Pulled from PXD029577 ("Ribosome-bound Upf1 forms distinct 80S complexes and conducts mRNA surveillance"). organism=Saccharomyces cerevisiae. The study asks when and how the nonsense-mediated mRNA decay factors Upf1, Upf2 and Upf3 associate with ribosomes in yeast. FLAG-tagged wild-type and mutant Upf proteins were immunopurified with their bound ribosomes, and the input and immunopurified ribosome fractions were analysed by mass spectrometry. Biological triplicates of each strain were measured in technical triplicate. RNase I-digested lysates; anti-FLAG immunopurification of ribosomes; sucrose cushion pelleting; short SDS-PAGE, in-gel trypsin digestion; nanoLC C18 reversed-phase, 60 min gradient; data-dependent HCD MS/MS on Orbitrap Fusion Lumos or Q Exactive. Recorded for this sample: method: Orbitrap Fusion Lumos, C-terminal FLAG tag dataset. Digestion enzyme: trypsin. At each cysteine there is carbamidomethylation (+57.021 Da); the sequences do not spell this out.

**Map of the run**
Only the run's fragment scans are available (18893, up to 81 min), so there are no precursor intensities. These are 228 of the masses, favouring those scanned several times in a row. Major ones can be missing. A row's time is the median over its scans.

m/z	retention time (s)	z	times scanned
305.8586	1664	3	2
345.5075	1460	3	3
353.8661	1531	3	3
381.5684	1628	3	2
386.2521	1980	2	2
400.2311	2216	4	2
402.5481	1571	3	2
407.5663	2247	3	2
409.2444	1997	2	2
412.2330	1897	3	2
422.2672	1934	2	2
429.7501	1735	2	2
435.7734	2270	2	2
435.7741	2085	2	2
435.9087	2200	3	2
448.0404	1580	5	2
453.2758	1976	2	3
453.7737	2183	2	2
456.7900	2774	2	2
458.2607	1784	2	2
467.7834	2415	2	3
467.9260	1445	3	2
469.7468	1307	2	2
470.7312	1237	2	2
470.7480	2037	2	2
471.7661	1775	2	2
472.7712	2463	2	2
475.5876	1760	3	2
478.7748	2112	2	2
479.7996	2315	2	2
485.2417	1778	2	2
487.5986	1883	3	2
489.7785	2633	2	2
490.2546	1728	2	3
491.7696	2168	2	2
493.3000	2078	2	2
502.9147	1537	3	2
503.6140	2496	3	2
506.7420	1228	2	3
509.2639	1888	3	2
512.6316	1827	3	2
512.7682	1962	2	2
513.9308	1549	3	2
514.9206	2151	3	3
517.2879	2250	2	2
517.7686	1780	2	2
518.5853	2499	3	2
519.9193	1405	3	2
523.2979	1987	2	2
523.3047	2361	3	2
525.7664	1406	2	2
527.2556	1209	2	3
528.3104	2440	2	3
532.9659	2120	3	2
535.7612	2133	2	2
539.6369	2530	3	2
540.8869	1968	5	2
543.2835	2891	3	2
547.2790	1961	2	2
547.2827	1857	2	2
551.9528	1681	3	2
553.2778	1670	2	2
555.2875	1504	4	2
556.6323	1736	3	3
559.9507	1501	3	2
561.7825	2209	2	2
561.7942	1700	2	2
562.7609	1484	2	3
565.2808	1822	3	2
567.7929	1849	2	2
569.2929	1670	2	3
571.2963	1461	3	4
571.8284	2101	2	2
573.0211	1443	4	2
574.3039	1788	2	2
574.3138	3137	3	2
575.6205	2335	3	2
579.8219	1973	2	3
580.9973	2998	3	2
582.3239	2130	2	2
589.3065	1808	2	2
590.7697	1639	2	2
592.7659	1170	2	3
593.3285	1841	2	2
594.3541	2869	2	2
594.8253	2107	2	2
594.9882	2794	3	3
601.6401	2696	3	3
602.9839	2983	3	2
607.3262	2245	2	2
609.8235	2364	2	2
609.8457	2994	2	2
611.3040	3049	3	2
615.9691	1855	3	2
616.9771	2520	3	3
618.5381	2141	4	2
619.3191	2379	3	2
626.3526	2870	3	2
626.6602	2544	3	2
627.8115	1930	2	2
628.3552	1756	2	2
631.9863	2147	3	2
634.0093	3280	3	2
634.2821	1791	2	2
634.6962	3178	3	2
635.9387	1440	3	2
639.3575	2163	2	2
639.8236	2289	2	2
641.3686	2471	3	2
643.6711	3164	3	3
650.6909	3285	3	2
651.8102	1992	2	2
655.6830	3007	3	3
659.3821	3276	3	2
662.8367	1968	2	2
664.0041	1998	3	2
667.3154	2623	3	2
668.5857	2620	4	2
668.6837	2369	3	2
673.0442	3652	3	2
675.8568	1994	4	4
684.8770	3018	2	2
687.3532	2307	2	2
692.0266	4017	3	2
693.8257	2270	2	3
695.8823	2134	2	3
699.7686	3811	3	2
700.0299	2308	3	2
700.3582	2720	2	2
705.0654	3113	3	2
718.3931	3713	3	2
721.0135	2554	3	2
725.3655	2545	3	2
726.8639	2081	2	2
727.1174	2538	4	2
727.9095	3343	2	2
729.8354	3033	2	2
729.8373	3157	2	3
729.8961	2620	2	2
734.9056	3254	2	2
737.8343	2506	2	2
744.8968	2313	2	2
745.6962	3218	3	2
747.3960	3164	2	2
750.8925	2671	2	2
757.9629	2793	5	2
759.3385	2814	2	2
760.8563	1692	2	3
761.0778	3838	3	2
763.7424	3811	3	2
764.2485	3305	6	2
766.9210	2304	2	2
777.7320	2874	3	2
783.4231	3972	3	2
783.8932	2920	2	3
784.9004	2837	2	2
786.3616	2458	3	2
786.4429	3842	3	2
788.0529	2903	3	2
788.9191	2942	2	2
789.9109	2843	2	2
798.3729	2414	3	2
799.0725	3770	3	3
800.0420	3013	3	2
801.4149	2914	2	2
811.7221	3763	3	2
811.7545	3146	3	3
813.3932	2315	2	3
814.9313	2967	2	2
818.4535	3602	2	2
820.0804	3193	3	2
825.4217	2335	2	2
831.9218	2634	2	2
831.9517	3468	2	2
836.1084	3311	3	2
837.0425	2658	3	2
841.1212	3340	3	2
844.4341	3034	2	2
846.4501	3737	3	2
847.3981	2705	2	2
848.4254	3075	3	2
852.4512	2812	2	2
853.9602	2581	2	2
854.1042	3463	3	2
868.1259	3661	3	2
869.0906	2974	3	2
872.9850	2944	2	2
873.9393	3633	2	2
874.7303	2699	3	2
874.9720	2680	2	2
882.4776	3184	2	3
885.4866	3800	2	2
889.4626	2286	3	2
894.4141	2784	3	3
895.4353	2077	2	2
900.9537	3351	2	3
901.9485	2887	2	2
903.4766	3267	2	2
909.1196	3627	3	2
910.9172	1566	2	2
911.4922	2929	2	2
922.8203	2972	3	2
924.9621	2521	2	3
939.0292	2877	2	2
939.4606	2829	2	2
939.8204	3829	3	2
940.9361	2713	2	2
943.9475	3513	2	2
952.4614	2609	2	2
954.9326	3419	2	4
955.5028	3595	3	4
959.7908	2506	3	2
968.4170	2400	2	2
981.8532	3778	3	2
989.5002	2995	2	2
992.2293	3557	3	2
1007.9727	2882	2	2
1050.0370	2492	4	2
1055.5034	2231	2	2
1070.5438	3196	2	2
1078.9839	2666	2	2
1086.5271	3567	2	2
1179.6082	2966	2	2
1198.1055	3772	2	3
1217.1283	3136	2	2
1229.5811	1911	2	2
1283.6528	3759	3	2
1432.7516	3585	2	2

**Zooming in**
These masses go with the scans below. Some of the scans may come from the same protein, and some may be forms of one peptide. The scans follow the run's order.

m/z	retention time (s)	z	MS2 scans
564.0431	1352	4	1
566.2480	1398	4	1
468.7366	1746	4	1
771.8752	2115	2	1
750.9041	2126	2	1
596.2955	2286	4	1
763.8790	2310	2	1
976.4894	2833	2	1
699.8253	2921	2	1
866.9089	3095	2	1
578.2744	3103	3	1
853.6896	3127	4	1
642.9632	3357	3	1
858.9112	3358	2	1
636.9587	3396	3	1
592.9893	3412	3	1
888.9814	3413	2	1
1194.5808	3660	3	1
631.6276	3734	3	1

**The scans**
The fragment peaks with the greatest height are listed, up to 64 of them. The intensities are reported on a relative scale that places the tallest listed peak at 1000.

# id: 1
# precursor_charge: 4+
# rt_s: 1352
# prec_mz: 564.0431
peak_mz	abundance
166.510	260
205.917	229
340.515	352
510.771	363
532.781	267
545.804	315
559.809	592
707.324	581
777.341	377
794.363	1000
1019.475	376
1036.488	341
Possible identities:
  KVFKPSQGM[+15.9949]VVEISNGNTSSK | 90%
Peaks accounted for:
mz,ion
340.52,b9^3+
559.81,b10^2+
707.32,y7
777.34,y8-NH3
794.36,y8
1019.48,y10-NH3
1036.49,y10

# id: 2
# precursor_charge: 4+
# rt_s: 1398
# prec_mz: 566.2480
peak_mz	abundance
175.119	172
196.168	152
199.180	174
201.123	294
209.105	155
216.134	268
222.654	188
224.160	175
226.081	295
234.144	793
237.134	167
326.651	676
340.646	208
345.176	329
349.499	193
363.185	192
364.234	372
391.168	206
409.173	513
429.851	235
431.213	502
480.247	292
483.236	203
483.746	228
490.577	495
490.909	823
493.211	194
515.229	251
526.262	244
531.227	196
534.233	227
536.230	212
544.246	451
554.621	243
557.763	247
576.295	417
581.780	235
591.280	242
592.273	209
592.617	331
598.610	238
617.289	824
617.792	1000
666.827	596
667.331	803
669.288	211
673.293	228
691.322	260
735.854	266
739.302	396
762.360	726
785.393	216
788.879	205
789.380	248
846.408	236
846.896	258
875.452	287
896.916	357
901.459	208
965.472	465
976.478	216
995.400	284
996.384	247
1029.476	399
Possible identities:
  GGGHHSFEDAHTPM[+15.9949]LQM[+15.9949]YSK | 90%
Peaks accounted for:
mz,ion
216.13,y2-H2O
234.14,y2
340.65,b7^2+
480.25,y4-CH4SO
493.21,b14^3+
544.25,y4
739.30,b14^2+
785.39,y6
995.40,b10
1029.48,y8

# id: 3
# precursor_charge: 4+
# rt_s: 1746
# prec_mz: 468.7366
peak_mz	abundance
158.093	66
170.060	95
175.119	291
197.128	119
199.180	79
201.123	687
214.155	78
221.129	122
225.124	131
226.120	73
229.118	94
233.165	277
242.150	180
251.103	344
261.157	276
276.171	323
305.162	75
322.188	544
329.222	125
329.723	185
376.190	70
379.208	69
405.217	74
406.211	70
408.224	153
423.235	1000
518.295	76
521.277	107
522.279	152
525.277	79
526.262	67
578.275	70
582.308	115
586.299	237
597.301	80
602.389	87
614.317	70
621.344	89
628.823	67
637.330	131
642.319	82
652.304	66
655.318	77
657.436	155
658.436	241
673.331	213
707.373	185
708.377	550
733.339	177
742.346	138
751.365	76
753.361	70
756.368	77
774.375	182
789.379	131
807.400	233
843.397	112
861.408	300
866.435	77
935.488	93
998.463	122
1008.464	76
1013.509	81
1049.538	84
Possible identities:
  IFKEINEHSTSYTFR | 99%
Peaks accounted for:
mz,ion
158.09,y1-NH3
175.12,y1
233.17,a2
251.10,internal-SY
261.16,b2
276.17,internal-FK
305.16,y2-NH3
322.19,y2
406.21,y3-NH3
423.24,y3
518.30,b4
586.30,y4
655.32,y5-H2O
673.33,y5
733.34,y12-H2O^2+
742.35,y12^2+
756.37,y6-H2O
774.38,y6
843.40,y7-H2O
861.41,y7
998.46,y8

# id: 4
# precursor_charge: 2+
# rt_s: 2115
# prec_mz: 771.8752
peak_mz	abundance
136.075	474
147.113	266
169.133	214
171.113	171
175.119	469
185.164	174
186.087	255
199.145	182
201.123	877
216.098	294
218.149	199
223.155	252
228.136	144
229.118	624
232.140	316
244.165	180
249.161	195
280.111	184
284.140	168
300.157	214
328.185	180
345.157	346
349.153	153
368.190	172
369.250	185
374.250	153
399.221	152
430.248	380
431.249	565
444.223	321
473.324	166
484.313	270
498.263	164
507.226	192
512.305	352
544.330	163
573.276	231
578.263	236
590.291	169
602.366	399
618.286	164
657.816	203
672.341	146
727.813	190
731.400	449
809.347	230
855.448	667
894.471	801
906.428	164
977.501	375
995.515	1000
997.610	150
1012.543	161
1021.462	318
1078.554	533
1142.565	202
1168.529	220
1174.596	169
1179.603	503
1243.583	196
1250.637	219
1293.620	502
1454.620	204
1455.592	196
Possible identities:
  DLATM[+15.9949]TYEEVAKR | 99%
Peaks accounted for:
mz,ion
136.08,immonium Y
175.12,y1
201.12,a2
229.12,b2
300.16,b3
374.25,y3
473.32,y4
498.26,y8^2+
602.37,y5
657.82,y11^2+
731.40,y6
894.47,y7
977.50,y8-H2O
995.52,y8
1078.55,y9-CH4SO
1142.57,y9
1179.60,y10-CH4SO
1243.58,y10
1250.64,y11-CH4SO
Probable co-eluting peptide: LGSQVVLYGNDFDEAKAECAK/3 at m/z 772.04, with y1 147.11, b2 171.11, y2 218.15, y4 507.23, y5 578.26, y9 1021.46, y10 1168.53, y13 1454.62

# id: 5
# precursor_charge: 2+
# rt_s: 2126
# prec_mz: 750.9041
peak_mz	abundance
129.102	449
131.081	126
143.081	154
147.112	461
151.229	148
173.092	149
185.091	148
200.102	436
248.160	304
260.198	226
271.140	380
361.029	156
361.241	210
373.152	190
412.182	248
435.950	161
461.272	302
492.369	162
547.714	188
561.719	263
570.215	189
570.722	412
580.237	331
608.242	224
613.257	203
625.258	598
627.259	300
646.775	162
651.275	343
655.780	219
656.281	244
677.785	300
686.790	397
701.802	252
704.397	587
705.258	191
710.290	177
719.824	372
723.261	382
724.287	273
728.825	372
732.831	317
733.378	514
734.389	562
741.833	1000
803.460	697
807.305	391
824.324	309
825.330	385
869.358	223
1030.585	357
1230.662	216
Possible identities:
  AAQAENIVGSVSNLK | 99%
Peaks accounted for:
mz,ion
129.10,y1-H2O
143.08,b2
147.11,y1
260.20,y2
271.14,b3
461.27,y4
704.40,y7
803.46,y8
1030.59,y10
1230.66,y12

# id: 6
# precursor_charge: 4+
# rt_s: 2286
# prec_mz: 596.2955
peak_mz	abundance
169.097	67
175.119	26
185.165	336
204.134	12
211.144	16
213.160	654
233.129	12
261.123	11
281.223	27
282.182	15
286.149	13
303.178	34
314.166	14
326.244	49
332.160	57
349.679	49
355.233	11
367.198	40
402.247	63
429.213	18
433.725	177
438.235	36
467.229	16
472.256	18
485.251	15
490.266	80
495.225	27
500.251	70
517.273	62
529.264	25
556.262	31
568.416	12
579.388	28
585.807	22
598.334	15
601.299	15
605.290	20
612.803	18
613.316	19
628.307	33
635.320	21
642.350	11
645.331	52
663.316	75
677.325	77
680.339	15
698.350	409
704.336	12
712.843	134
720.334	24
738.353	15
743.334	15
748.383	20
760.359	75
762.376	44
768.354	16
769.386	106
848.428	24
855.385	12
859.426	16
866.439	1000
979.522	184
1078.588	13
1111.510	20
Possible identities:
  KDSLWQSEHLEAVVDQDVQR | 99%
Peaks accounted for:
mz,ion
175.12,y1
286.15,y2-NH3
303.18,y2
314.17,y5-H2O^2+
402.25,y3
500.25,y4-NH3
517.27,y4
556.26,b9^2+
612.80,b10^2+
628.31,y5-NH3
645.33,y5
677.33,b11^2+
704.34,b12-NH3^2+
712.84,b12^2+
743.33,y6-NH3
760.36,y6
762.38,b13^2+
769.39,y13^2+
859.43,y7
1111.51,b9

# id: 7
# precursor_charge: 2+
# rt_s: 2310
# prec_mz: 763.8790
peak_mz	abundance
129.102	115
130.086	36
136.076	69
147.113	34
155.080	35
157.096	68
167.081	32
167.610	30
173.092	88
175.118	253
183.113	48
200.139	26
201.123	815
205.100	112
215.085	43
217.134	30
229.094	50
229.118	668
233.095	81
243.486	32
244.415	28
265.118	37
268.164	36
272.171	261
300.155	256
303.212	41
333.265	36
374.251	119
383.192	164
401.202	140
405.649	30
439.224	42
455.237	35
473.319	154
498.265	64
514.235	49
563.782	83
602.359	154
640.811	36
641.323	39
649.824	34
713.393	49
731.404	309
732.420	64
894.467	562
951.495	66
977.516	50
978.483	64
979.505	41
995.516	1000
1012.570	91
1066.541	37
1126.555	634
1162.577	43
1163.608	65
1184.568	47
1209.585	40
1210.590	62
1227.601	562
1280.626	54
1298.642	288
Against scan 4, this peptide measures about 15.99 Da lighter. The peaks in common include that scan's y1, y3, y4, y5, y6, y7, y8 and y8^2+. Moved by the same mass, divided by the ion's charge: that scan's y9 to 1126.56, y10 to 1227.60, y11^2+ to 649.82.
Possible identities:
  DLATMTYEEVAKR | 99%
Peaks accounted for:
mz,ion
136.08,immonium Y
155.08,internal-AT-H2O
173.09,internal-AT
175.12,y1
200.14,internal-AK
201.12,a2
205.10,internal-TM-CO
215.09,internal-TM-H2O
229.12,b2
233.10,internal-TM
265.12,internal-TY
300.16,b3
303.21,y2
374.25,y3
383.19,b4-H2O
401.20,b4
439.22,y7-NH3^2+
473.32,y4
498.27,y8^2+
514.24,b5-H2O
563.78,y9^2+
602.36,y5
649.82,y11^2+
713.39,y6-H2O
731.40,y6
894.47,y7
978.48,y8-NH3
995.52,y8
1126.56,y9
1209.59,y10-H2O
1227.60,y10
1280.63,y11-H2O
1298.64,y11

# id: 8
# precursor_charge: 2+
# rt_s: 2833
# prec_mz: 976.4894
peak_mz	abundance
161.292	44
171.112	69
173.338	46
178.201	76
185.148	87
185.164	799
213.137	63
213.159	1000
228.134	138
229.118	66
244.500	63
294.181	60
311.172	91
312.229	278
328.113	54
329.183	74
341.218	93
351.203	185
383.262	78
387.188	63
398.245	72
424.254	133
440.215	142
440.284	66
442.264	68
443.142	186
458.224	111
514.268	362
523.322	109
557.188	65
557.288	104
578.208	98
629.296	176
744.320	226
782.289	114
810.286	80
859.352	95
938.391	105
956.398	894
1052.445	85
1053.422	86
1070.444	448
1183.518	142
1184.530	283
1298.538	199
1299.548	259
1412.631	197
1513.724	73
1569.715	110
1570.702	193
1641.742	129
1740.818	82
Possible identities:
  VIVAGTLDINPDDDYGFK | 99%
Peaks accounted for:
mz,ion
171.11,internal-VA
185.16,a2
213.16,b2
228.13,internal-IN
229.12,internal-LD
294.18,y2
312.23,b3
328.11,internal-PDD
329.18,internal-VAGT
341.22,internal-IVAG
351.20,y3
383.26,b4
387.19,internal-GTLD
440.22,internal-DINP
440.28,b5
443.14,internal-PDDD
514.27,y4
523.32,b6-H2O
629.30,y5
744.32,y6
859.35,y7
938.39,y8-H2O
956.40,y8
1052.45,y9-H2O
1053.42,y9-NH3
1070.44,y9
1183.52,y10
1298.54,y11
1299.55,y11 isotope
1569.72,y14
1641.74,b16-NH3

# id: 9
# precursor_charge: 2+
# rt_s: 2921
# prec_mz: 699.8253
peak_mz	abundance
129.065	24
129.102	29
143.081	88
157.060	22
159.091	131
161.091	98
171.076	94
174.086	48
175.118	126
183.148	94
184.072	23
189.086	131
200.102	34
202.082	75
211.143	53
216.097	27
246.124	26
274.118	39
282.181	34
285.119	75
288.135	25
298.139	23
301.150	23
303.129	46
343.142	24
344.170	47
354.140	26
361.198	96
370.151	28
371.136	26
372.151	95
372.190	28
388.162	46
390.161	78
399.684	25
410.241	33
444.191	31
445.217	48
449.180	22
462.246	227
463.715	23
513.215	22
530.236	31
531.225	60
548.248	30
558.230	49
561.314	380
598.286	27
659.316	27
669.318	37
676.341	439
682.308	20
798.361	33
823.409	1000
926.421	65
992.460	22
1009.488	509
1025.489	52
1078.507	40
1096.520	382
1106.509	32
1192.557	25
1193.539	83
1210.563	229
Possible identities:
  STNSWFDVTWR | 99%
Peaks accounted for:
mz,ion
159.09,immonium W
161.09,a2
171.08,b2-H2O
174.09,internal-NS-CO
175.12,y1
184.07,internal-NS-H2O
189.09,b2
202.08,internal-NS
216.10,internal-TN
246.12,internal-SW-CO
274.12,internal-SW
285.12,b3-H2O
288.14,internal-TW
303.13,b3
344.17,y2-NH3
361.20,y2
370.15,internal-NSW-H2O
372.15,b4-H2O
388.16,internal-NSW
390.16,b4
445.22,y3-NH3
449.18,internal-WFD
462.25,y3
548.25,internal-WFDV
558.23,b5-H2O
561.31,y4
659.32,y5-NH3
676.34,y5
823.41,y6
992.46,y7-NH3
1009.49,y7
1078.51,y8-H2O
1096.52,y8
1192.56,y9-H2O
1193.54,y9-NH3
1210.56,y9

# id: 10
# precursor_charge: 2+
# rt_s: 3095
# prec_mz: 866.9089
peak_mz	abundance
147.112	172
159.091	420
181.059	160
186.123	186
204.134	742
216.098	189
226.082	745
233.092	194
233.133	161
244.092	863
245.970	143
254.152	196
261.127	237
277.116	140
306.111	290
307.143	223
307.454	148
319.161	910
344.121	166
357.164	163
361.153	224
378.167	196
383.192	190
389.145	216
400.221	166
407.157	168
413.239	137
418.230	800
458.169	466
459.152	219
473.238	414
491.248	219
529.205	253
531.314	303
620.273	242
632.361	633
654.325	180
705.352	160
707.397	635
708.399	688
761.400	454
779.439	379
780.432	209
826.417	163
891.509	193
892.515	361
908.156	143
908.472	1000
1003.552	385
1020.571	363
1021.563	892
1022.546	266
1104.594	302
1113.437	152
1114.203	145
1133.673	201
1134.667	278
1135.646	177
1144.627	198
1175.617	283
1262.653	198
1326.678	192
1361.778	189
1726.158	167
Possible identities:
  ENYSAM[+15.9949]IFETIVDGK | 99%
Peaks accounted for:
mz,ion
147.11,y1
186.12,y2-H2O
204.13,y2
216.10,a2
226.08,b2-H2O
233.13,internal-M[+15.9949]I-CO
244.09,b2
261.13,internal-M[+15.9949]I
277.12,internal-FE
306.11,internal-SAM[+15.9949]
319.16,y3
378.17,internal-FET
389.15,b3-H2O
400.22,y4-H2O
407.16,b3
418.23,y4
491.25,internal-IFET
531.31,y5
632.36,y6
761.40,y7
908.47,y8
1003.55,y9-H2O
1021.56,y9
1104.59,y10-CH4SO

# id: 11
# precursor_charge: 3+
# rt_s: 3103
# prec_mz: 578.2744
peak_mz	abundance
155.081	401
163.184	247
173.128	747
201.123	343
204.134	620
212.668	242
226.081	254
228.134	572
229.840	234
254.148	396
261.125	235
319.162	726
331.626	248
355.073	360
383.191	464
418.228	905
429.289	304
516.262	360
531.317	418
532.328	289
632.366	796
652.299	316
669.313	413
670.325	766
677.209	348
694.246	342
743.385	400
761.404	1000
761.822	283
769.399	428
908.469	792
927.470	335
The same neutral mass as scan 10, at another charge and at about the same time. Recurring here: that scan's y2, y3, y4, y5, y6, y7 and y8.
Possible identities:
  ENYSAM[+15.9949]IFETIVDGK | 99%
Peaks accounted for:
mz,ion
204.13,y2
226.08,b2-H2O
261.13,internal-M[+15.9949]I
319.16,y3
418.23,y4
531.32,y5
632.37,y6
694.25,b6-H2O
743.39,y7-H2O
761.40,y7
908.47,y8

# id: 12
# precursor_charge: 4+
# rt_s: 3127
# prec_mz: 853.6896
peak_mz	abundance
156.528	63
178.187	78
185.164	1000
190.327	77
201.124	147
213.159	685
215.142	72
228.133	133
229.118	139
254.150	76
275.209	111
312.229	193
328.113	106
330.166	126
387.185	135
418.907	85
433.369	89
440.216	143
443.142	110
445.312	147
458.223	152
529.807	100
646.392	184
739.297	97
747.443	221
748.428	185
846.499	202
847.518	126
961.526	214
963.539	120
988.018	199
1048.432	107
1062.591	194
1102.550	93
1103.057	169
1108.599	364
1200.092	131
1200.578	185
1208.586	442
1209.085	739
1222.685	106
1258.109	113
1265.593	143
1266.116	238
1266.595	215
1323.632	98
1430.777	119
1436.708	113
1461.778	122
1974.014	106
Relative to scan 8, this peptide measures about 1459.77 Da heavier. The peaks in common include scan 8's b2 and b3. Shifted by that mass: that scan's y4 to 1974.01 (y17 here).
Possible identities:
  VIVAGTLDINPDDDYGFKQEIFDVTSNGLKK | 90%
Peaks accounted for:
mz,ion
185.16,a2
201.12,internal-VT
213.16,b2
228.13,internal-IN
229.12,internal-LD
275.21,y2
312.23,b3
328.11,internal-PDD
330.17,internal-TLD
387.19,internal-GTLD
440.22,internal-DINP
443.14,internal-PDDD
445.31,y4
646.39,y6
747.44,y7
846.50,y8
961.53,y9
1102.55,y19^2+
1103.06,y19^2+ isotope
1108.60,y10
1200.09,y21-NH3^2+
1208.59,y21^2+
1209.09,y21^2+ isotope
1265.59,y22^2+
1461.78,y13-NH3
1974.01,y17

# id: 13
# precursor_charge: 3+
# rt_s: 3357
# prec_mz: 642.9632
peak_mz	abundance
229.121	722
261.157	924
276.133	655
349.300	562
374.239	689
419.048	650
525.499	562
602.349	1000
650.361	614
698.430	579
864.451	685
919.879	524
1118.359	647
Possible identities:
  EWFQLDDEDFDLLNK | 90%
Peaks accounted for:
mz,ion
261.16,y2
374.24,y3
602.35,y5
864.45,y7

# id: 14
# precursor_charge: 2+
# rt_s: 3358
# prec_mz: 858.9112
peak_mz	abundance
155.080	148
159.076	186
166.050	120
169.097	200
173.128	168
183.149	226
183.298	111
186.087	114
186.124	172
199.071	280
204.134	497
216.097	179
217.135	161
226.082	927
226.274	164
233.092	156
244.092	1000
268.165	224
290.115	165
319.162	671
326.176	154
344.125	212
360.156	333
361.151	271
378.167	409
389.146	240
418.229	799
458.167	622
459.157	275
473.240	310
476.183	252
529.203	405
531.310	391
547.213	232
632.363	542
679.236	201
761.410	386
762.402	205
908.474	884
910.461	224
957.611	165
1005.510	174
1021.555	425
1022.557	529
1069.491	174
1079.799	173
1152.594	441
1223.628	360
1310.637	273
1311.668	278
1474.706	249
Compared with scan 11, the neutral mass is about 15.99 Da lighter. Shared peaks include scan 11's y2, y3, y4, y5, y6, y7 and y8.
Possible identities:
  ENYSAMIFETIVDGK | 99%
Peaks accounted for:
mz,ion
159.08,internal-SA
186.12,y2-H2O
204.13,y2
216.10,a2
226.08,b2-H2O
244.09,b2
290.12,internal-SAM
319.16,y3
360.16,internal-FET-H2O
378.17,internal-FET
389.15,b3-H2O
418.23,y4
476.18,b4-H2O
531.31,y5
547.21,b5-H2O
632.36,y6
679.24,b6-NH3
761.41,y7
908.47,y8
1021.56,y9
1022.56,y9 isotope
1152.59,y10
1223.63,y11

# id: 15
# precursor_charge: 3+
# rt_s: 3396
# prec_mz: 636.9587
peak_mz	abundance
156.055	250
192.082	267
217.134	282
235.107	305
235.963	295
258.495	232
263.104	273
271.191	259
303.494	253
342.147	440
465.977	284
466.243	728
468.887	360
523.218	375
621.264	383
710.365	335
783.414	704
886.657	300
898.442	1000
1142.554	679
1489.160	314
Possible identities:
  FDYPPM[+15.9949]PFDGFLFGSR | 90%
Peaks accounted for:
mz,ion
235.11,a2
263.10,b2
342.15,internal-PPM[+15.9949]
466.24,y4
523.22,b4
783.41,y7
898.44,y8
1142.55,y10

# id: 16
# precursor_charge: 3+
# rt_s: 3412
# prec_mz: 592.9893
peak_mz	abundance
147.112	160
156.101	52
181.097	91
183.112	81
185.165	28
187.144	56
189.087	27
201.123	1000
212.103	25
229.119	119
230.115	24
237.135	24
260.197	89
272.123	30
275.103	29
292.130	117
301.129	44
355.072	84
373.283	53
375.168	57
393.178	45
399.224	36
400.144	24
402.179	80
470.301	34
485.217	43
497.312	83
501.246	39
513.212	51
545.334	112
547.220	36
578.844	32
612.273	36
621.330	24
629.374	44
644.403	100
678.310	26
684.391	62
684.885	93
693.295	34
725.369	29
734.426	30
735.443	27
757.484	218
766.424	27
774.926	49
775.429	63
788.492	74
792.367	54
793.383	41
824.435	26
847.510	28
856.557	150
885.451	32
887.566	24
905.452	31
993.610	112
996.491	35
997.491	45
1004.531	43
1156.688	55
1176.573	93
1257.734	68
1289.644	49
Possible identities:
  DLYQTYHVLVGDLIK | 99%
Peaks accounted for:
mz,ion
147.11,y1
187.14,y3^2+
201.12,a2
212.10,internal-QT-H2O
229.12,b2
230.12,internal-QT
237.14,internal-HV
260.20,y2
272.12,internal-VGD
292.13,internal-YQ
301.13,internal-YH
373.28,y3
375.17,internal-YQT-H2O
393.18,internal-YQT
399.22,internal-GDLI
402.18,internal-TYH
470.30,y4-H2O
497.31,y9^2+
501.25,internal-TYHV
545.33,y5
578.84,y10^2+
629.37,y11^2+
644.40,y6
684.39,y12-H2O^2+
684.89,y12-NH3^2+
757.48,y7
766.42,y13-NH3^2+
774.93,y13^2+
775.43,y13^2+ isotope
856.56,y8
993.61,y9
1156.69,y10
1257.73,y11
1289.64,b11

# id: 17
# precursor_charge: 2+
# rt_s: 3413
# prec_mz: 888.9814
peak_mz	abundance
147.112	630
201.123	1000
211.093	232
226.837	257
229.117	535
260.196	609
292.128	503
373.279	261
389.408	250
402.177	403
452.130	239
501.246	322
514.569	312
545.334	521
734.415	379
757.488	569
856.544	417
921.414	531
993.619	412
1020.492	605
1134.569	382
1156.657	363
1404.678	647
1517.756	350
Same neutral mass as scan 16, at another charge and at about the same time. Shared peaks include scan 16's b2, y1, y2, y3, y5, y7, y8 and y9.
Possible identities:
  DLYQTYHVLVGDLIK | 99%
Peaks accounted for:
mz,ion
147.11,y1
201.12,a2
229.12,b2
260.20,y2
292.13,internal-YQ
373.28,y3
402.18,internal-TYH
501.25,internal-TYHV
545.33,y5
757.49,y7
856.54,y8
921.41,b7
993.62,y9
1020.49,b8
1156.66,y10
1404.68,b12
1517.76,b13

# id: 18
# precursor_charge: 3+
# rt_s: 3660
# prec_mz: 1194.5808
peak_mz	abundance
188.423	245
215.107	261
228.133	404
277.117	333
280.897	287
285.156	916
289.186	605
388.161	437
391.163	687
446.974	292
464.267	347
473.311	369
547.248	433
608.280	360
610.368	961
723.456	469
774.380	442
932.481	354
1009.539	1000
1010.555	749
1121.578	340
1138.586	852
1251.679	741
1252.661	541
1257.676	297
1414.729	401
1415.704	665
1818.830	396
Possible identities:
  VGQFDQVLNLCLTEFENCYLEGNDIHALAAK | 90%
Peaks accounted for:
mz,ion
228.13,internal-QV
277.12,internal-EF
285.16,b3
289.19,y3
391.16,internal-QFD
473.31,y5
547.25,b5
610.37,y6
723.46,y7
774.38,b7
1009.54,y10
1121.58,y11-NH3
1138.59,y11
1251.68,y12
1414.73,y13

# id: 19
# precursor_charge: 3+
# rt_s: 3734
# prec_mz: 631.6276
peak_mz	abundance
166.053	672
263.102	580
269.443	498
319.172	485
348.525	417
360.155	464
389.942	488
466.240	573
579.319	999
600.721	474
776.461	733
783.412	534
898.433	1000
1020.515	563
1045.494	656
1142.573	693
Relative to scan 15, the neutral mass is about 15.99 Da lighter. Recurring here: scan 15's b2, y4, y7, y8 and y10.
Possible identities:
  FDYPPMPFDGFLFGSR | 99%
Peaks accounted for:
mz,ion
263.10,b2
319.17,y3
360.16,internal-PFD
466.24,y4
579.32,y5
783.41,y7
898.43,y8
1045.49,y9
1142.57,y10

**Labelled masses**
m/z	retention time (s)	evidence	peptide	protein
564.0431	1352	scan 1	KVFKPSQGM[+15.9949]VVEISNGNTSSK	FAS1
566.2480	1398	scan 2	GGGHHSFEDAHTPM[+15.9949]LQM[+15.9949]YSK	FAS1
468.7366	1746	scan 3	IFKEINEHSTSYTFR	FAS1
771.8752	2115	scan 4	DLATM[+15.9949]TYEEVAKR	FAS1
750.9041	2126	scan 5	AAQAENIVGSVSNLK	SEA4
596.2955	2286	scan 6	KDSLWQSEHLEAVVDQDVQR	FAS1
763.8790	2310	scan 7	DLATMTYEEVAKR	FAS1
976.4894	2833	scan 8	VIVAGTLDINPDDDYGFK	FAS1
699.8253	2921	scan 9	STNSWFDVTWR	FAS1
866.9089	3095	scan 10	ENYSAM[+15.9949]IFETIVDGK	FAS1
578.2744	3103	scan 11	ENYSAM[+15.9949]IFETIVDGK	FAS1
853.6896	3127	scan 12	VIVAGTLDINPDDDYGFKQEIFDVTSNGLKK	FAS1
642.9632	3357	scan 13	EWFQLDDEDFDLLNK	FAS1
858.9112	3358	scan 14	ENYSAMIFETIVDGK	FAS1
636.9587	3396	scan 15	FDYPPM[+15.9949]PFDGFLFGSR	FAS1
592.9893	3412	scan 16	DLYQTYHVLVGDLIK	FAS1
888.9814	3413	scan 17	DLYQTYHVLVGDLIK	FAS1
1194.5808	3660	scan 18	VGQFDQVLNLCLTEFENCYLEGNDIHALAAK	FAS1
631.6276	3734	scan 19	FDYPPMPFDGFLFGSR	FAS1

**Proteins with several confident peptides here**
- Scans 1, 2, 3, 4, 6, 7, 8, 9, 10, 11, 12, 13, 14, 15, 16, 17, 18 and 19: 13 peptides of Fatty acid synthase subunit beta (FAS1, P07149). These scans cover residues 77-107, 175-189, 527-557, 737-756, 789-804, 913-925, 934-944, 1031-1050, 1172-1192, 1448-1462, 1731-1745 and 1751-1765 of its 2051 residues.